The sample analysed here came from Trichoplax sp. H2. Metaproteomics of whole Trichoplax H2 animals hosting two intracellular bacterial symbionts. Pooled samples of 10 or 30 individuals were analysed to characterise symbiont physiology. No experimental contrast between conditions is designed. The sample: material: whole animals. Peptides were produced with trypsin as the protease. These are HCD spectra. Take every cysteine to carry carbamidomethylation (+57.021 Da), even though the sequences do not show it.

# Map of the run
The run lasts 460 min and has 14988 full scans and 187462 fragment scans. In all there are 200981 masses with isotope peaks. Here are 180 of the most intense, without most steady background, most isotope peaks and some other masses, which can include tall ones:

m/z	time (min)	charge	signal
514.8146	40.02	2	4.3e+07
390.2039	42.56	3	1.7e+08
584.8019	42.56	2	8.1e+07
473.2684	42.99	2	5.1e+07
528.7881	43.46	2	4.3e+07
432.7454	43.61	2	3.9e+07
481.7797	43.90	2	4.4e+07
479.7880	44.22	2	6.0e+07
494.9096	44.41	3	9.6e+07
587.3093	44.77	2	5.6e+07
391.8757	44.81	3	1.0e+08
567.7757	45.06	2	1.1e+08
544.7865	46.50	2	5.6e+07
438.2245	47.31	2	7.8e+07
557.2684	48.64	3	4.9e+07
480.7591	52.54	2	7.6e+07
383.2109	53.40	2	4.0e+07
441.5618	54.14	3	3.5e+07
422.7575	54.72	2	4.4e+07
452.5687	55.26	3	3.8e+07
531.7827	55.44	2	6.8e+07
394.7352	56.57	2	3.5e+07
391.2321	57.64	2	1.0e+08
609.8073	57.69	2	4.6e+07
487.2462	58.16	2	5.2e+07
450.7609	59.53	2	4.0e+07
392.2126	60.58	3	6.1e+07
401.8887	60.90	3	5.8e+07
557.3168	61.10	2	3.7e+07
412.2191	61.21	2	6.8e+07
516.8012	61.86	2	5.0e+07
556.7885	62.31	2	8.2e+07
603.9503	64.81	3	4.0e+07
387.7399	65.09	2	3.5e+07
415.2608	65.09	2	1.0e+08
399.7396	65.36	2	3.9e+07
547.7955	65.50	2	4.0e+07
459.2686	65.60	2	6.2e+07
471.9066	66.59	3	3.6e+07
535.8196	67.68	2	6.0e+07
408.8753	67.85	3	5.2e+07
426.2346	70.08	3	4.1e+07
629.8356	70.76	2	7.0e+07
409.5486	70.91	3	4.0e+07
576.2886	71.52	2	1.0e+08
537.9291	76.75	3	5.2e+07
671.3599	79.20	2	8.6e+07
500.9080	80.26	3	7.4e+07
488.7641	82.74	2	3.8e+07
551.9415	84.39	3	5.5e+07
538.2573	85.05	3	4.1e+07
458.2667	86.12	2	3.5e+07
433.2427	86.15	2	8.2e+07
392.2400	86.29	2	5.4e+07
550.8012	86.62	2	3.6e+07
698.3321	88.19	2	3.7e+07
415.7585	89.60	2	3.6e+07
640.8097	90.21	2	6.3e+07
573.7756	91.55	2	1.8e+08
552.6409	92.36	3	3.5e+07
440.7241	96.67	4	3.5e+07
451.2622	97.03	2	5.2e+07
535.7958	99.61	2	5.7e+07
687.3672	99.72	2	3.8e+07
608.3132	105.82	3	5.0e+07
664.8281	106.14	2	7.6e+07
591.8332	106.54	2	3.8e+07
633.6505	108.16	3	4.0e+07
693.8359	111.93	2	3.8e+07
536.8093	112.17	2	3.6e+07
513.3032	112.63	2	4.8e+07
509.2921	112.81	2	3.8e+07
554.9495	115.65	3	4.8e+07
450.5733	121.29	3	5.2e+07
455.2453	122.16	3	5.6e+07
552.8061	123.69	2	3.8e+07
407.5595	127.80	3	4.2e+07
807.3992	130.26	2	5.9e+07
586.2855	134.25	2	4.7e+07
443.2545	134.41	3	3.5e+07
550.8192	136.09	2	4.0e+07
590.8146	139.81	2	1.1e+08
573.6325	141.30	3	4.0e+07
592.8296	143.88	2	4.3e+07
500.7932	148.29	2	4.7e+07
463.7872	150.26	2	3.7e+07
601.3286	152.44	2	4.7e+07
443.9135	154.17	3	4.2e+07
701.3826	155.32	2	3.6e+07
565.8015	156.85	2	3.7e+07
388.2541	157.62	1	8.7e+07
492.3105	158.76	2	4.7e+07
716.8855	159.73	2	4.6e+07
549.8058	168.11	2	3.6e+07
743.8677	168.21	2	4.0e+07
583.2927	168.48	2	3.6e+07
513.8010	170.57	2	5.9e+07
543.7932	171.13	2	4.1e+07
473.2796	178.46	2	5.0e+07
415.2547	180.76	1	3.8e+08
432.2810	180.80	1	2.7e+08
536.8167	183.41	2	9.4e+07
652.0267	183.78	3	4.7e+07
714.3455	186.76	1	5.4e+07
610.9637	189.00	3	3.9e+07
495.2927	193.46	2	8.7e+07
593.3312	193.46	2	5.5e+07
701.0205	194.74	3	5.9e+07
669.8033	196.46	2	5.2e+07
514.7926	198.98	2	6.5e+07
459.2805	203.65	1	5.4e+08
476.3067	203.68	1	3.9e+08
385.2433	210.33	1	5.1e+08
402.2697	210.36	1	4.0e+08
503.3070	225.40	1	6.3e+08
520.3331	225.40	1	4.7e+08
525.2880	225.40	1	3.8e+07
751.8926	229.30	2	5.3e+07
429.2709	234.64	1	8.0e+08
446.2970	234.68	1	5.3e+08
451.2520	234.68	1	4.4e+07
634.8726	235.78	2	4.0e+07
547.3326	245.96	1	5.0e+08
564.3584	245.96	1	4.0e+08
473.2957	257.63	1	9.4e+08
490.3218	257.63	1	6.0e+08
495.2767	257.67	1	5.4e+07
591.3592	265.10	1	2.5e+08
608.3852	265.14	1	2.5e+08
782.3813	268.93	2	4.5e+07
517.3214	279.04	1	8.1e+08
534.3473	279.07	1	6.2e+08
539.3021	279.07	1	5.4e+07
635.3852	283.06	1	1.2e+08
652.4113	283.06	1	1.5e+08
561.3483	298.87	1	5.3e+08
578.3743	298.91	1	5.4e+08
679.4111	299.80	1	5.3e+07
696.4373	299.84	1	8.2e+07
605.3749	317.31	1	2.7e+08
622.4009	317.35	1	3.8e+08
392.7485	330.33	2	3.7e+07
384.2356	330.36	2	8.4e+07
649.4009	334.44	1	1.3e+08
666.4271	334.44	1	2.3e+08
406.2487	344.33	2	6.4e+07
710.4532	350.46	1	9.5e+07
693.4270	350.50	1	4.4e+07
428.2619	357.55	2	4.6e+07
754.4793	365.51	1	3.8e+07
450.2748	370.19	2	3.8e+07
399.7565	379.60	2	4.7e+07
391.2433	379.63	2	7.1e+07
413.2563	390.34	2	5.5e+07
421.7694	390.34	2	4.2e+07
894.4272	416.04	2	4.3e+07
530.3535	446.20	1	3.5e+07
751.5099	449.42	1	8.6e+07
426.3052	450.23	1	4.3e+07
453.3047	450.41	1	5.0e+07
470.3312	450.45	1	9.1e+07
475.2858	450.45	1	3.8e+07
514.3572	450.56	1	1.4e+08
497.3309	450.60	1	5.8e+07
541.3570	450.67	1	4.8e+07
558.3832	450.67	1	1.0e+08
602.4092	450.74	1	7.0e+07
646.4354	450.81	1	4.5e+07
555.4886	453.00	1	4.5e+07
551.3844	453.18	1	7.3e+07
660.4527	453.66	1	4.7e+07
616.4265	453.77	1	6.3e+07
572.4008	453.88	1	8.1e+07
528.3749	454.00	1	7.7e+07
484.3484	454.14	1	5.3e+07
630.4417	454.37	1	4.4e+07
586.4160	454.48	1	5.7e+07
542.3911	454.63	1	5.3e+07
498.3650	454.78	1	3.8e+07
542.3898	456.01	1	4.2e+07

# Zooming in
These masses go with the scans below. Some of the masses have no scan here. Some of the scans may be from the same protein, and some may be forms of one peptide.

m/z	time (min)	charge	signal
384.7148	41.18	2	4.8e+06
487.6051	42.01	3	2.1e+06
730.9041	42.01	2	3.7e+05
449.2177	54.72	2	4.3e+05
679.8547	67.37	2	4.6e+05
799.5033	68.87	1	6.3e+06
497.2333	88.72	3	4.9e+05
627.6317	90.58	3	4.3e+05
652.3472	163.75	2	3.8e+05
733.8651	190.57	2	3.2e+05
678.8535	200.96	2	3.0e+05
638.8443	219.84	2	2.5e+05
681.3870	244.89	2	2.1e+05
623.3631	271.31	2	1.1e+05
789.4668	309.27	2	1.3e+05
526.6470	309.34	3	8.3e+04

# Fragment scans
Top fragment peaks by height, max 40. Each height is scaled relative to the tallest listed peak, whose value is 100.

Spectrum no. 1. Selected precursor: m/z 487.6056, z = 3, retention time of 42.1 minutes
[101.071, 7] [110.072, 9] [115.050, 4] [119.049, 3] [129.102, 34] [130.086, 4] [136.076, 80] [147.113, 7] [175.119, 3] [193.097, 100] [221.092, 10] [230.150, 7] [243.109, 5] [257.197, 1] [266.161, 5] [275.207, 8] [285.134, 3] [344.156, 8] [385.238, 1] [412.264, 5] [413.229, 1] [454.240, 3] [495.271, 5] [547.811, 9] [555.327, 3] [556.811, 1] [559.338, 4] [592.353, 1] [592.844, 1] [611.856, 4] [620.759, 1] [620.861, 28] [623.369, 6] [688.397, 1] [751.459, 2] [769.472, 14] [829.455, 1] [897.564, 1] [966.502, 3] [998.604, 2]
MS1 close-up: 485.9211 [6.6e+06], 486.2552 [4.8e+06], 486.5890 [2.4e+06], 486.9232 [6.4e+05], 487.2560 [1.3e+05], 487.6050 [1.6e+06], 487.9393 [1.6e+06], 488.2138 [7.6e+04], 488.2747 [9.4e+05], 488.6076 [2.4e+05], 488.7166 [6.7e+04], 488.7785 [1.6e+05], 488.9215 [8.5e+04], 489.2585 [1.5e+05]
Proposed sequence: GYGGQTKPIFHKK
Chance of being right: 0.99
Assigned peaks: 147.113 [y1] | 275.207 [y2] | 412.264 [y3] | 559.338 [y4] | 769.472 [y6] | 385.238 [y6++] | 897.564 [y7] | 998.604 [y8] | 592.353 [y10++] | 620.861 [y11++] | 221.092 [b2] | 129.102 [y1-H2O] | 130.086 [y1-NH3] | 257.197 [y2-H2O] | 555.327 [y9-NH3++] | 611.856 [y11-H2O++] | 193.097 [a2] | 115.050 [internal GG] | 230.150 [internal TK] | 243.109 [internal GGQ] | 266.161 [internal HK] | 285.134 [internal FH] | 344.156 [internal GGQT] | 413.229 [internal FHK] | 495.271 [internal PIFH] | 623.369 [internal PIFHK] | 101.071 [imm. Q] | 110.072 [imm. H] | 136.076 [imm. Y]

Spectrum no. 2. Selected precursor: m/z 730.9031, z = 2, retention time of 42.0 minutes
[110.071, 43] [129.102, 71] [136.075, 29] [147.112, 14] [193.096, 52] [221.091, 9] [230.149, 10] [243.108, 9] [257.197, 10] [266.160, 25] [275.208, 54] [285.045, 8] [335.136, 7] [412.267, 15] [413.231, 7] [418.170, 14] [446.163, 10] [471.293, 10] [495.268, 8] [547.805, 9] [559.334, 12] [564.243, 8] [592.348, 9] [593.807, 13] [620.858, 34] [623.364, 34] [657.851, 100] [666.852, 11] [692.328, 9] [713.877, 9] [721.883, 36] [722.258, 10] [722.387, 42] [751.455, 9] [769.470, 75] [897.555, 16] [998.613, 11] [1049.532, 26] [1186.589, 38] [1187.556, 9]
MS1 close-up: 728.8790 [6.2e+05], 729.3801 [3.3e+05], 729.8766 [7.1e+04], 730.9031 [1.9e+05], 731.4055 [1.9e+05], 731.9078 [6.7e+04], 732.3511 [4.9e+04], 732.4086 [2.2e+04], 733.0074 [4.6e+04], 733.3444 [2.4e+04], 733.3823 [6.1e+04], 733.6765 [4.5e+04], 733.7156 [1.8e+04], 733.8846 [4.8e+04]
The same neutral mass as scan 1, at another charge and at about the same time. The peaks in common include that scan's y2, y3, y4, y6, y7, y8, y10++ and y11++.
Proposed sequence: GYGGQTKPIFHKK
Chance of being right: 0.99
Assigned peaks: 147.112 [y1] | 275.208 [y2] | 412.267 [y3] | 559.334 [y4] | 769.470 [y6] | 897.555 [y7] | 998.613 [y8] | 592.348 [y10++] | 620.858 [y11++] | 221.091 [b2] | 335.136 [b4] | 564.243 [b6] | 692.328 [b7] | 1049.532 [b10] | 1186.589 [b11] | 593.807 [b11++] | 657.851 [b12++] | 129.102 [y1-H2O] | 257.197 [y2-H2O] | 446.163 [b5-NH3] | 193.096 [a2] | 722.387 [prec-NH3++] | 230.149 [internal TK] | 243.108 [internal GGQ] | 266.160 [internal HK] | 413.231 [internal FHK] | 495.268 [internal PIFH] | 623.364 [internal PIFHK] | 110.071 [imm. H] | 136.075 [imm. Y]

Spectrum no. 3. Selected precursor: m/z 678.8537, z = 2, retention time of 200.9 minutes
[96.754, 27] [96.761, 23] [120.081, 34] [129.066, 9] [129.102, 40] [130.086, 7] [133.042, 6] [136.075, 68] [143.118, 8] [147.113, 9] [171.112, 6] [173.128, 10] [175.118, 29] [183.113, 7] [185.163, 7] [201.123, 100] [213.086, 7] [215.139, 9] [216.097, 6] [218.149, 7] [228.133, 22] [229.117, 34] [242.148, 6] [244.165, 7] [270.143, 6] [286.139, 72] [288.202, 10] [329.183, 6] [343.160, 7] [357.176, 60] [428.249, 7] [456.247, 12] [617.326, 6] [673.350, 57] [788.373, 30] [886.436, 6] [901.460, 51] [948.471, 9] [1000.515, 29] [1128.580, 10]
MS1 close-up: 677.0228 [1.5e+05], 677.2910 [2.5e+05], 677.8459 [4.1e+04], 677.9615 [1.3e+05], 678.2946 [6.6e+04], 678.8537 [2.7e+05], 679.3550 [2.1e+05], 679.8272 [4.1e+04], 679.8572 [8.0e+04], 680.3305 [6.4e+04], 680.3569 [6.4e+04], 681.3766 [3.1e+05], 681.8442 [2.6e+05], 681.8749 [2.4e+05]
Proposed sequence: DIGAVLDPESAAAK
Chance of being right: 0.99
Assigned peaks: 147.113 [y1] | 218.149 [y2] | 673.350 [y7] | 788.373 [y8] | 901.460 [y9] | 1000.515 [y10] | 1128.580 [y12] | 229.117 [b2] | 286.139 [b3] | 357.176 [b4] | 456.247 [b5] | 129.102 [y1-H2O] | 130.086 [y1-NH3] | 201.123 [a2] | 329.183 [a4] | 428.249 [a5] | 129.066 [internal GA] | 143.118 [internal IG-CO] | 171.112 [internal IG] | 213.086 [internal DP] | 228.133 [internal GAV] | 242.148 [internal IGA]

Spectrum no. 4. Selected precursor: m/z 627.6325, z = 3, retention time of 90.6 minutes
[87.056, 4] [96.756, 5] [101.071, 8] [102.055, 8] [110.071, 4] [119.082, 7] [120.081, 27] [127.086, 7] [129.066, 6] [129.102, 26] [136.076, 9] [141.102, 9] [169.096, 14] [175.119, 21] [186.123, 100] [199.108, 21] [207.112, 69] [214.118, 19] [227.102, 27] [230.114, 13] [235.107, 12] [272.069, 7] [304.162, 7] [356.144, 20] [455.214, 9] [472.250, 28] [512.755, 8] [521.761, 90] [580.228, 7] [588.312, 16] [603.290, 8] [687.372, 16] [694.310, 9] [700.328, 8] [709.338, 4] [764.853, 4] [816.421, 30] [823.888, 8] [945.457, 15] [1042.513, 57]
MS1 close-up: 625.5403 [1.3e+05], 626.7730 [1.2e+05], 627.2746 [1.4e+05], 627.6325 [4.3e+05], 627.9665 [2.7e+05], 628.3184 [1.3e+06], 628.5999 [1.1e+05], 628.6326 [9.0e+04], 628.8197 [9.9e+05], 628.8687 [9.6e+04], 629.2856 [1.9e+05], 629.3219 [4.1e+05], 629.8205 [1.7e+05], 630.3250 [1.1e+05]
Proposed sequence: SFTQQTVNEDKMPAER
Chance of being right: 0.90
Assigned peaks: 175.119 [y1] | 304.162 [y2] | 472.250 [y4] | 603.290 [y5] | 709.338 [y12++] | 823.888 [y14++] | 235.107 [b2] | 700.328 [y12-H2O++] | 764.853 [y13-NH3++] | 207.112 [a2] | 87.056 [imm. N] | 101.071 [imm. Q] | 102.055 [imm. E] | 120.081 [imm. F]
Likely interfering peptide: NVPEEVGQVER (2+), giving 214.118 [b2] | 588.312 [y5] | 687.372 [y6] | 816.421 [y7] | 945.457 [y8] | 1042.513 [y9]

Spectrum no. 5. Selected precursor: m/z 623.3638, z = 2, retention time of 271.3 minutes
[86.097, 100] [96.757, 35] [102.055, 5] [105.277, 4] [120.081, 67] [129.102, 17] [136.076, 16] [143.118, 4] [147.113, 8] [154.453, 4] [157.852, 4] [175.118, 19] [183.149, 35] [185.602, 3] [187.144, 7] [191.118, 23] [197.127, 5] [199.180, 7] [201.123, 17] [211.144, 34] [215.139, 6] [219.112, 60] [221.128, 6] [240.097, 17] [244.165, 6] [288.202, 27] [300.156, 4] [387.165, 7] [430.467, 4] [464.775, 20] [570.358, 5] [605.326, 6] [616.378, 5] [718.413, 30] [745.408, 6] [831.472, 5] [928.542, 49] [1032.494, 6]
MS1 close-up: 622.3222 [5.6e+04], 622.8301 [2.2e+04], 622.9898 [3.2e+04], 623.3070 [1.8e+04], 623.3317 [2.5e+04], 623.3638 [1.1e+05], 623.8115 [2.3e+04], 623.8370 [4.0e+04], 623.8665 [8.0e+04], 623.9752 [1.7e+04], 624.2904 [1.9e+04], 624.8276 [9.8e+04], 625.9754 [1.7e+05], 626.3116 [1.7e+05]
Proposed sequence: FAVPIITTDLR
Chance of being right: 0.99
Assigned peaks: 175.118 [y1] | 288.202 [y2] | 605.326 [y5] | 718.413 [y6] | 928.542 [y8] | 464.775 [y8++] | 219.112 [b2] | 191.118 [a2] | 183.149 [internal PI-CO] | 187.144 [internal IT-CO] | 197.127 [internal VP] | 211.144 [internal PI] | 215.139 [internal IT] | 86.097 [imm. L/I] | 120.081 [imm. F]

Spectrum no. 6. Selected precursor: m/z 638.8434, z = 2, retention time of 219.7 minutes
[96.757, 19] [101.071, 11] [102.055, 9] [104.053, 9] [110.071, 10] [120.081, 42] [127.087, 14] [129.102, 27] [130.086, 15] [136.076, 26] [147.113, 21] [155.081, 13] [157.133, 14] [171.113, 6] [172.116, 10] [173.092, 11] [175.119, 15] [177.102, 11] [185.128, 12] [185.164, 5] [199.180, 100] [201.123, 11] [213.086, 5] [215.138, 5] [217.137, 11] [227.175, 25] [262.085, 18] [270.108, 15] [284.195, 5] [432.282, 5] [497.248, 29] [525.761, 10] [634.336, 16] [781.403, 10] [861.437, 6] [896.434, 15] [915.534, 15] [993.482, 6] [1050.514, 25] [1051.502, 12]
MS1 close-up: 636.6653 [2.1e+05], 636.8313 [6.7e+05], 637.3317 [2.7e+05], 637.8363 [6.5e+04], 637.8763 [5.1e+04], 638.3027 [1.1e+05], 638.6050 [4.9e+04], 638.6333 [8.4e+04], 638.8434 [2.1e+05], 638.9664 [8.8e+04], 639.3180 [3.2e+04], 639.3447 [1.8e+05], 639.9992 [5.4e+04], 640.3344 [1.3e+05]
Proposed sequence: LLGPDFSDTLAK
Chance of being right: 0.99
Assigned peaks: 147.113 [y1] | 432.282 [y4] | 634.336 [y6] | 781.403 [y7] | 896.434 [y8] | 993.482 [y9] | 497.248 [y9++] | 1050.514 [y10] | 525.761 [y10++] | 227.175 [b2] | 284.195 [b3] | 129.102 [y1-H2O] | 130.086 [y1-NH3] | 201.123 [y2-NH3] | 199.180 [a2] | 127.087 [internal GP-CO] | 155.081 [internal GP] | 157.133 [internal LA-CO] | 171.113 [internal LG] | 185.128 [internal LA] | 213.086 [internal PD] | 215.138 [internal TL] | 270.108 [internal GPD] | 120.081 [imm. F]

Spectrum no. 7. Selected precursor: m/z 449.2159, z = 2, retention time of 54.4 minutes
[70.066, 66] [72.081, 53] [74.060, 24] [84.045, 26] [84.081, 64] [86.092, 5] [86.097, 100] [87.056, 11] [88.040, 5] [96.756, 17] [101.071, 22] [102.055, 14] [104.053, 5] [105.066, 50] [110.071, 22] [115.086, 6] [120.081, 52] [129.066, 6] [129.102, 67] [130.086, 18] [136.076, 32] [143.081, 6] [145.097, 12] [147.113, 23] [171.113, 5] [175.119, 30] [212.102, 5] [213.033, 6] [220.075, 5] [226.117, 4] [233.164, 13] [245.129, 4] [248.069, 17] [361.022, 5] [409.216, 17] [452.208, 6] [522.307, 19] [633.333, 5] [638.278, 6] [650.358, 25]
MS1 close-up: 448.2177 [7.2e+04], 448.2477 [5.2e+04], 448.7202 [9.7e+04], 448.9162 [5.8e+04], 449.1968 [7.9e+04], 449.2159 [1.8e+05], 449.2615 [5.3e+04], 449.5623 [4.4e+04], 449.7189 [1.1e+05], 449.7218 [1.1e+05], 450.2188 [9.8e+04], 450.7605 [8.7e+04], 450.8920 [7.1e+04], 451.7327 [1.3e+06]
Proposed sequence: SCQLAYR
Chance of being right: 0.95
Assigned peaks: 175.119 [y1] | 409.216 [y3] | 522.307 [y4] | 650.358 [y5] | 248.069 [b2] | 633.333 [y5-NH3] | 220.075 [a2] | 84.045 [imm. Q-NH3] | 86.097 [imm. L/I] | 101.071 [imm. Q] | 136.076 [imm. Y]

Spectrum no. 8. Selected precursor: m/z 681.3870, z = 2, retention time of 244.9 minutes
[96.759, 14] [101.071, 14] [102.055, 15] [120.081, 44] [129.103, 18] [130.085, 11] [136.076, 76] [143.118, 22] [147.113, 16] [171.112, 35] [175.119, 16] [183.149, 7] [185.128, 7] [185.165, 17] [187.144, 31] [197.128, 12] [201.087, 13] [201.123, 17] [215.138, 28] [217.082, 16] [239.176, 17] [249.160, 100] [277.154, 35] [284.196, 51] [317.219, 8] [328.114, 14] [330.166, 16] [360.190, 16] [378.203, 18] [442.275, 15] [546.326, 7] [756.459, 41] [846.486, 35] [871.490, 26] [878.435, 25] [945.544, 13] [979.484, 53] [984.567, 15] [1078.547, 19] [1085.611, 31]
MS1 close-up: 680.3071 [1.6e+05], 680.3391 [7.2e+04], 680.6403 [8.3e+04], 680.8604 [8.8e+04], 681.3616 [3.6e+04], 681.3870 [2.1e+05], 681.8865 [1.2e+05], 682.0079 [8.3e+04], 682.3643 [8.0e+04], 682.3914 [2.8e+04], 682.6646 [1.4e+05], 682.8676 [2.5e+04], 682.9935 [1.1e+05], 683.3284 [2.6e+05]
Proposed sequence: YITLDPLAGAVTK
Chance of being right: 0.99
Assigned peaks: 147.113 [y1] | 546.326 [y6] | 756.459 [y8] | 871.490 [y9] | 984.567 [y10] | 1085.611 [y11] | 277.154 [b2] | 378.203 [b3] | 129.103 [y1-H2O] | 130.085 [y1-NH3] | 360.190 [b3-H2O] | 249.160 [a2] | 330.166 [internal TLD] | 136.076 [imm. Y]

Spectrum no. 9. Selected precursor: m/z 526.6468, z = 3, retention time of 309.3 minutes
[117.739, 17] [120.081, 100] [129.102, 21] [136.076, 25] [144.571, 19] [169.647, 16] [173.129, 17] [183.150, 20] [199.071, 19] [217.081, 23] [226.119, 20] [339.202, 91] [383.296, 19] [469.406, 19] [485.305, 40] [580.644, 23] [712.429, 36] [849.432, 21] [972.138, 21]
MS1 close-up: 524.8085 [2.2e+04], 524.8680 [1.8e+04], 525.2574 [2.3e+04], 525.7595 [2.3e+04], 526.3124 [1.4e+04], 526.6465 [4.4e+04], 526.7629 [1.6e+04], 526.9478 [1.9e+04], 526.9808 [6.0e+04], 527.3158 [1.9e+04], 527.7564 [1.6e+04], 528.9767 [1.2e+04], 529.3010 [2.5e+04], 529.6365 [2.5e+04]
Proposed sequence: DTVPLQVLINPQLK
Chance of being right: 0.60
Assigned peaks: 485.305 [y4] | 712.429 [y6] | 217.081 [b2] | 129.102 [y1-H2O] | 199.071 [b2-H2O] | 339.202 [internal PLQ]

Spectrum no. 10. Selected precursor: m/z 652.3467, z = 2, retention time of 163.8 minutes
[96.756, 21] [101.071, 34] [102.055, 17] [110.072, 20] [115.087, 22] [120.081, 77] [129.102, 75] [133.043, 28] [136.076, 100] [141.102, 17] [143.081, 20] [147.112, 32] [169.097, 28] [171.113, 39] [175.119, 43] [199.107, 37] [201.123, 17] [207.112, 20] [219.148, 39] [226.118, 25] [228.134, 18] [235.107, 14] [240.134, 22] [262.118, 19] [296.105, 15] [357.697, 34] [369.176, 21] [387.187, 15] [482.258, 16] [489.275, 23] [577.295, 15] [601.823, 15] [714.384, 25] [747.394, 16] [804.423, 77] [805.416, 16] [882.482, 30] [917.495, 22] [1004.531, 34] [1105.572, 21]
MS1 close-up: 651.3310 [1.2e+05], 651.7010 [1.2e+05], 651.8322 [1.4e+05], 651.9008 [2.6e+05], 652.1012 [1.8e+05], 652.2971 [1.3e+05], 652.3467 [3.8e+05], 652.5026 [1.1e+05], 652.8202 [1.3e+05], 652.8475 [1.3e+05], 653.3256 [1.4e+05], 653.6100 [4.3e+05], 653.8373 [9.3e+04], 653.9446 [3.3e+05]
Proposed sequence: TPTSLGGLSSLDR
Chance of being right: 0.99
Assigned peaks: 175.119 [y1] | 577.295 [y5] | 747.394 [y7] | 804.423 [y8] | 917.495 [y9] | 1004.531 [y10] | 1105.572 [y11] | 601.823 [y12++] | 199.107 [b2] | 387.187 [b4] | 369.176 [b4-H2O] | 482.258 [b5-H2O] | 171.113 [a2] | 228.134 [internal LGG]

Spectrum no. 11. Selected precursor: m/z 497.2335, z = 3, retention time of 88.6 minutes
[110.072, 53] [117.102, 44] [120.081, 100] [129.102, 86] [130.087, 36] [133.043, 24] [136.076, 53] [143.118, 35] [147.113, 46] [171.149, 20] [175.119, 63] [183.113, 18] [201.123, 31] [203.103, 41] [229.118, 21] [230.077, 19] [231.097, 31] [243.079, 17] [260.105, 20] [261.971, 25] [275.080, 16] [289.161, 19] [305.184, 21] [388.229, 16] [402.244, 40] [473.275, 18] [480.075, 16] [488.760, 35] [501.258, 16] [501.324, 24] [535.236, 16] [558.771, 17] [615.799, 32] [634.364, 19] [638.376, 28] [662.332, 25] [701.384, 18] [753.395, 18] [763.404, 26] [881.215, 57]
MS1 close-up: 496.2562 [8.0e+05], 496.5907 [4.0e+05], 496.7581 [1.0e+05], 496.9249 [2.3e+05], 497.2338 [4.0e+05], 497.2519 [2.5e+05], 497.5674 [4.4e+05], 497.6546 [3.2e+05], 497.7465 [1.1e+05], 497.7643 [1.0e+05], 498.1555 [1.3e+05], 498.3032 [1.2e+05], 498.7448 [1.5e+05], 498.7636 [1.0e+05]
Proposed sequence: VCNDTFDHVVQR
Chance of being right: 0.99
Assigned peaks: 175.119 [y1] | 402.244 [y3] | 501.324 [y4] | 638.376 [y5] | 753.395 [y6] | 501.258 [y8++] | 558.771 [y9++] | 615.799 [y10++] | 260.105 [b2] | 110.072 [imm. H] | 120.081 [imm. F] | 133.043 [imm. C(cam)]

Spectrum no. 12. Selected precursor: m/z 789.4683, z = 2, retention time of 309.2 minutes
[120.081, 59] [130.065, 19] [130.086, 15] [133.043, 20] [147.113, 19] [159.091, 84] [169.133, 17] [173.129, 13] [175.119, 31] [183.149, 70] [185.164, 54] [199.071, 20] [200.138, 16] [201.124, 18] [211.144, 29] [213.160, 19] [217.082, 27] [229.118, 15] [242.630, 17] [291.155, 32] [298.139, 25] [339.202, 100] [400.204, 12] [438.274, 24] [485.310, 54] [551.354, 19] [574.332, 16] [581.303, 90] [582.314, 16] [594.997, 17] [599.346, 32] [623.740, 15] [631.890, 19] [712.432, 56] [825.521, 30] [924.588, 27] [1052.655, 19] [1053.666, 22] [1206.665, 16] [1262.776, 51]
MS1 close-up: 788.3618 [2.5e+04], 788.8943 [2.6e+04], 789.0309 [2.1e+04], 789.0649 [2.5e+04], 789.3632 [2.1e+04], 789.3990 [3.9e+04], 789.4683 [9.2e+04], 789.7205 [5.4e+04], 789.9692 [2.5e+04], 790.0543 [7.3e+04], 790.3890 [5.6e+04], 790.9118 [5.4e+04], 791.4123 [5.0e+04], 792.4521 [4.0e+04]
Proposed sequence: DTVPLQVLINPQLK
Chance of being right: 0.99
Assigned peaks: 147.113 [y1] | 485.310 [y4] | 599.346 [y5] | 712.432 [y6] | 825.521 [y7] | 924.588 [y8] | 1052.655 [y9] | 1262.776 [y11] | 631.890 [y11++] | 217.082 [b2] | 130.086 [y1-NH3] | 582.314 [y5-NH3] | 199.071 [b2-H2O] | 298.139 [b3-H2O] | 339.202 [internal PLQ] | 438.274 [internal VPLQ] | 551.354 [internal PLQVL] | 1053.666 [y9 isotope]

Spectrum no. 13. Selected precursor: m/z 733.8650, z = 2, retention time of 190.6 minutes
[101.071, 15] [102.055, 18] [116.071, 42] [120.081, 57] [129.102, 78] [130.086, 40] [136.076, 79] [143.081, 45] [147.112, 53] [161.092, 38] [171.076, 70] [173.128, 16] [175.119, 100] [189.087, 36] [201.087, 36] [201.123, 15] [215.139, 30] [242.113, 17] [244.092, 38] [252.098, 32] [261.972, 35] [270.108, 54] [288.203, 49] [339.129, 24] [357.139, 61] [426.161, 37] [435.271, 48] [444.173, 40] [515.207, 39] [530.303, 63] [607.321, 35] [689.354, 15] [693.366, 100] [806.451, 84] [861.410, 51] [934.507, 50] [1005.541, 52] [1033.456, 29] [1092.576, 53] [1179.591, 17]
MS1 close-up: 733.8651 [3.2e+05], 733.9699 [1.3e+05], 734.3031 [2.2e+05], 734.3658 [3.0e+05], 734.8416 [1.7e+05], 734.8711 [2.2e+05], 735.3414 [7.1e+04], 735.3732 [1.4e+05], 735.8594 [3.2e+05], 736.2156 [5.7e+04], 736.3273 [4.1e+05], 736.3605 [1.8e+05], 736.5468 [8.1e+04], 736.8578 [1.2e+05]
Proposed sequence: unknown

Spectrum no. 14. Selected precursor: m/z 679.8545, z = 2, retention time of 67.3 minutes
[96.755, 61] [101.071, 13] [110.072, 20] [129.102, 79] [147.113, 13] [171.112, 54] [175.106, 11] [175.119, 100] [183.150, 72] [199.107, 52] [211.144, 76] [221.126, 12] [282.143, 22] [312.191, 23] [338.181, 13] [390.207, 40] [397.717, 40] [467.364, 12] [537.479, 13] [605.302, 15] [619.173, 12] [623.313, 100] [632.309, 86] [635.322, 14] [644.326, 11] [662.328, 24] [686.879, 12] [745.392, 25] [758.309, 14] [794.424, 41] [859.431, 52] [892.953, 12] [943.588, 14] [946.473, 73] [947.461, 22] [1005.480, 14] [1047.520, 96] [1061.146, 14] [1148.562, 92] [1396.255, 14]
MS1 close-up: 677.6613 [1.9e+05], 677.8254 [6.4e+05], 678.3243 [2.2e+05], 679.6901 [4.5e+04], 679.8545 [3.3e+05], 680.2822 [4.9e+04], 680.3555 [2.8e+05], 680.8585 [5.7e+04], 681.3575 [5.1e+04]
Proposed sequence: LPTTSNINQSQR
Chance of being right: 0.99
Assigned peaks: 175.119 [y1] | 390.207 [y3] | 632.309 [y5] | 745.392 [y6] | 859.431 [y7] | 946.473 [y8] | 1047.520 [y9] | 1148.562 [y10] | 623.313 [y11++] | 211.144 [b2] | 312.191 [b3] | 183.150 [a2] | 171.112 [internal PT-CO] | 199.107 [internal PT] | 101.071 [imm. Q]

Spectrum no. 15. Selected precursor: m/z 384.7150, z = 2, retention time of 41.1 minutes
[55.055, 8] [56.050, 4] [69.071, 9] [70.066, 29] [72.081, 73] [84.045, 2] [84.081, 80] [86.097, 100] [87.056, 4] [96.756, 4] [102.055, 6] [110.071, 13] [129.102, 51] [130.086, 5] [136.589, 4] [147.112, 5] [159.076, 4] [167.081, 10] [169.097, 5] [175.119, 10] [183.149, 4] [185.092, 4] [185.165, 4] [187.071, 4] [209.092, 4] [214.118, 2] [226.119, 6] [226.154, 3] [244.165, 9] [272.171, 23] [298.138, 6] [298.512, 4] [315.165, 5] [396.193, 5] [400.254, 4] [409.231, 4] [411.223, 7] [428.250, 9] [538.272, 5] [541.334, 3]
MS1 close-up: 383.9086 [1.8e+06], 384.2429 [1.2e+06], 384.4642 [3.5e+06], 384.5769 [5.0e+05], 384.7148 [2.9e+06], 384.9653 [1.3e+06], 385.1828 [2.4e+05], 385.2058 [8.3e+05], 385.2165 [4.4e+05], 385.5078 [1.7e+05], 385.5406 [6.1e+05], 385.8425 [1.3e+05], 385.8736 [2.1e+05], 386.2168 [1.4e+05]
Proposed sequence: no reliable match

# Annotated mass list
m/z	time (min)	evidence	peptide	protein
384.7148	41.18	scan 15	unknown	-
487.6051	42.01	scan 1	GYGGQTKPIFHKK	Ribosomal protein L44 (B3RSR2)
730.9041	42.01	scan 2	GYGGQTKPIFHKK	Ribosomal protein L44 (B3RSR2)
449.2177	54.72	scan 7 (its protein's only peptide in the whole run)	SCQLAYR	Methionine aminopeptidase (B3RPM1) (rests on one peptide)
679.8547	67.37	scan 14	LPTTSNINQSQR	SEA domain-containing protein (B3RLT3)
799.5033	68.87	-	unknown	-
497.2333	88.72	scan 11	VCNDTFDHVVQR	WH2 domain-containing protein (B3RZ44)
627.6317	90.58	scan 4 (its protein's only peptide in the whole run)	SFTQQTVNEDKMPAER	CSC1/OSCA1-like 7TM region domain-containing protein (B3RM29) (rests on one peptide)
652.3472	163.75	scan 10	TPTSLGGLSSLDR	SEA domain-containing protein (B3RLT3)
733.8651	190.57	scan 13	unknown	-
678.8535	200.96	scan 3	DIGAVLDPESAAAK	SEA domain-containing protein (B3RLT3)
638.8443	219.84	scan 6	LLGPDFSDTLAK	SEA domain-containing protein (B3RLT3)
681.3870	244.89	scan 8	YITLDPLAGAVTK	WH2 domain-containing protein (B3RZ44)
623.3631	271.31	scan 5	FAVPIITTDLR	WH2 domain-containing protein (B3RZ44)
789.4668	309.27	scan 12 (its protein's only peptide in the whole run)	DTVPLQVLINPQLK	Peptide deformylase (B3RV29) (rests on one peptide)
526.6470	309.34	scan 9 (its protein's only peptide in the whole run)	DTVPLQVLINPQLK (uncertain)	Peptide deformylase (B3RV29), if the peptide is right (rests on one peptide)

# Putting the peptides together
- Scans 3, 6, 10 and 14: 4 peptides of SEA domain-containing protein (TRIADDRAFT_52113, B3RLT3, Trichoplax adhaerens). These scans cover residues 739-752, 834-845 and 1074-1098 of its 1175 residues.
- Scans 5, 8 and 11: 3 peptides of WH2 domain-containing protein (TRIADDRAFT_26139, B3RZ44, Trichoplax adhaerens). These scans cover residues 6-16, 34-45 and 179-191 of its 487 residues.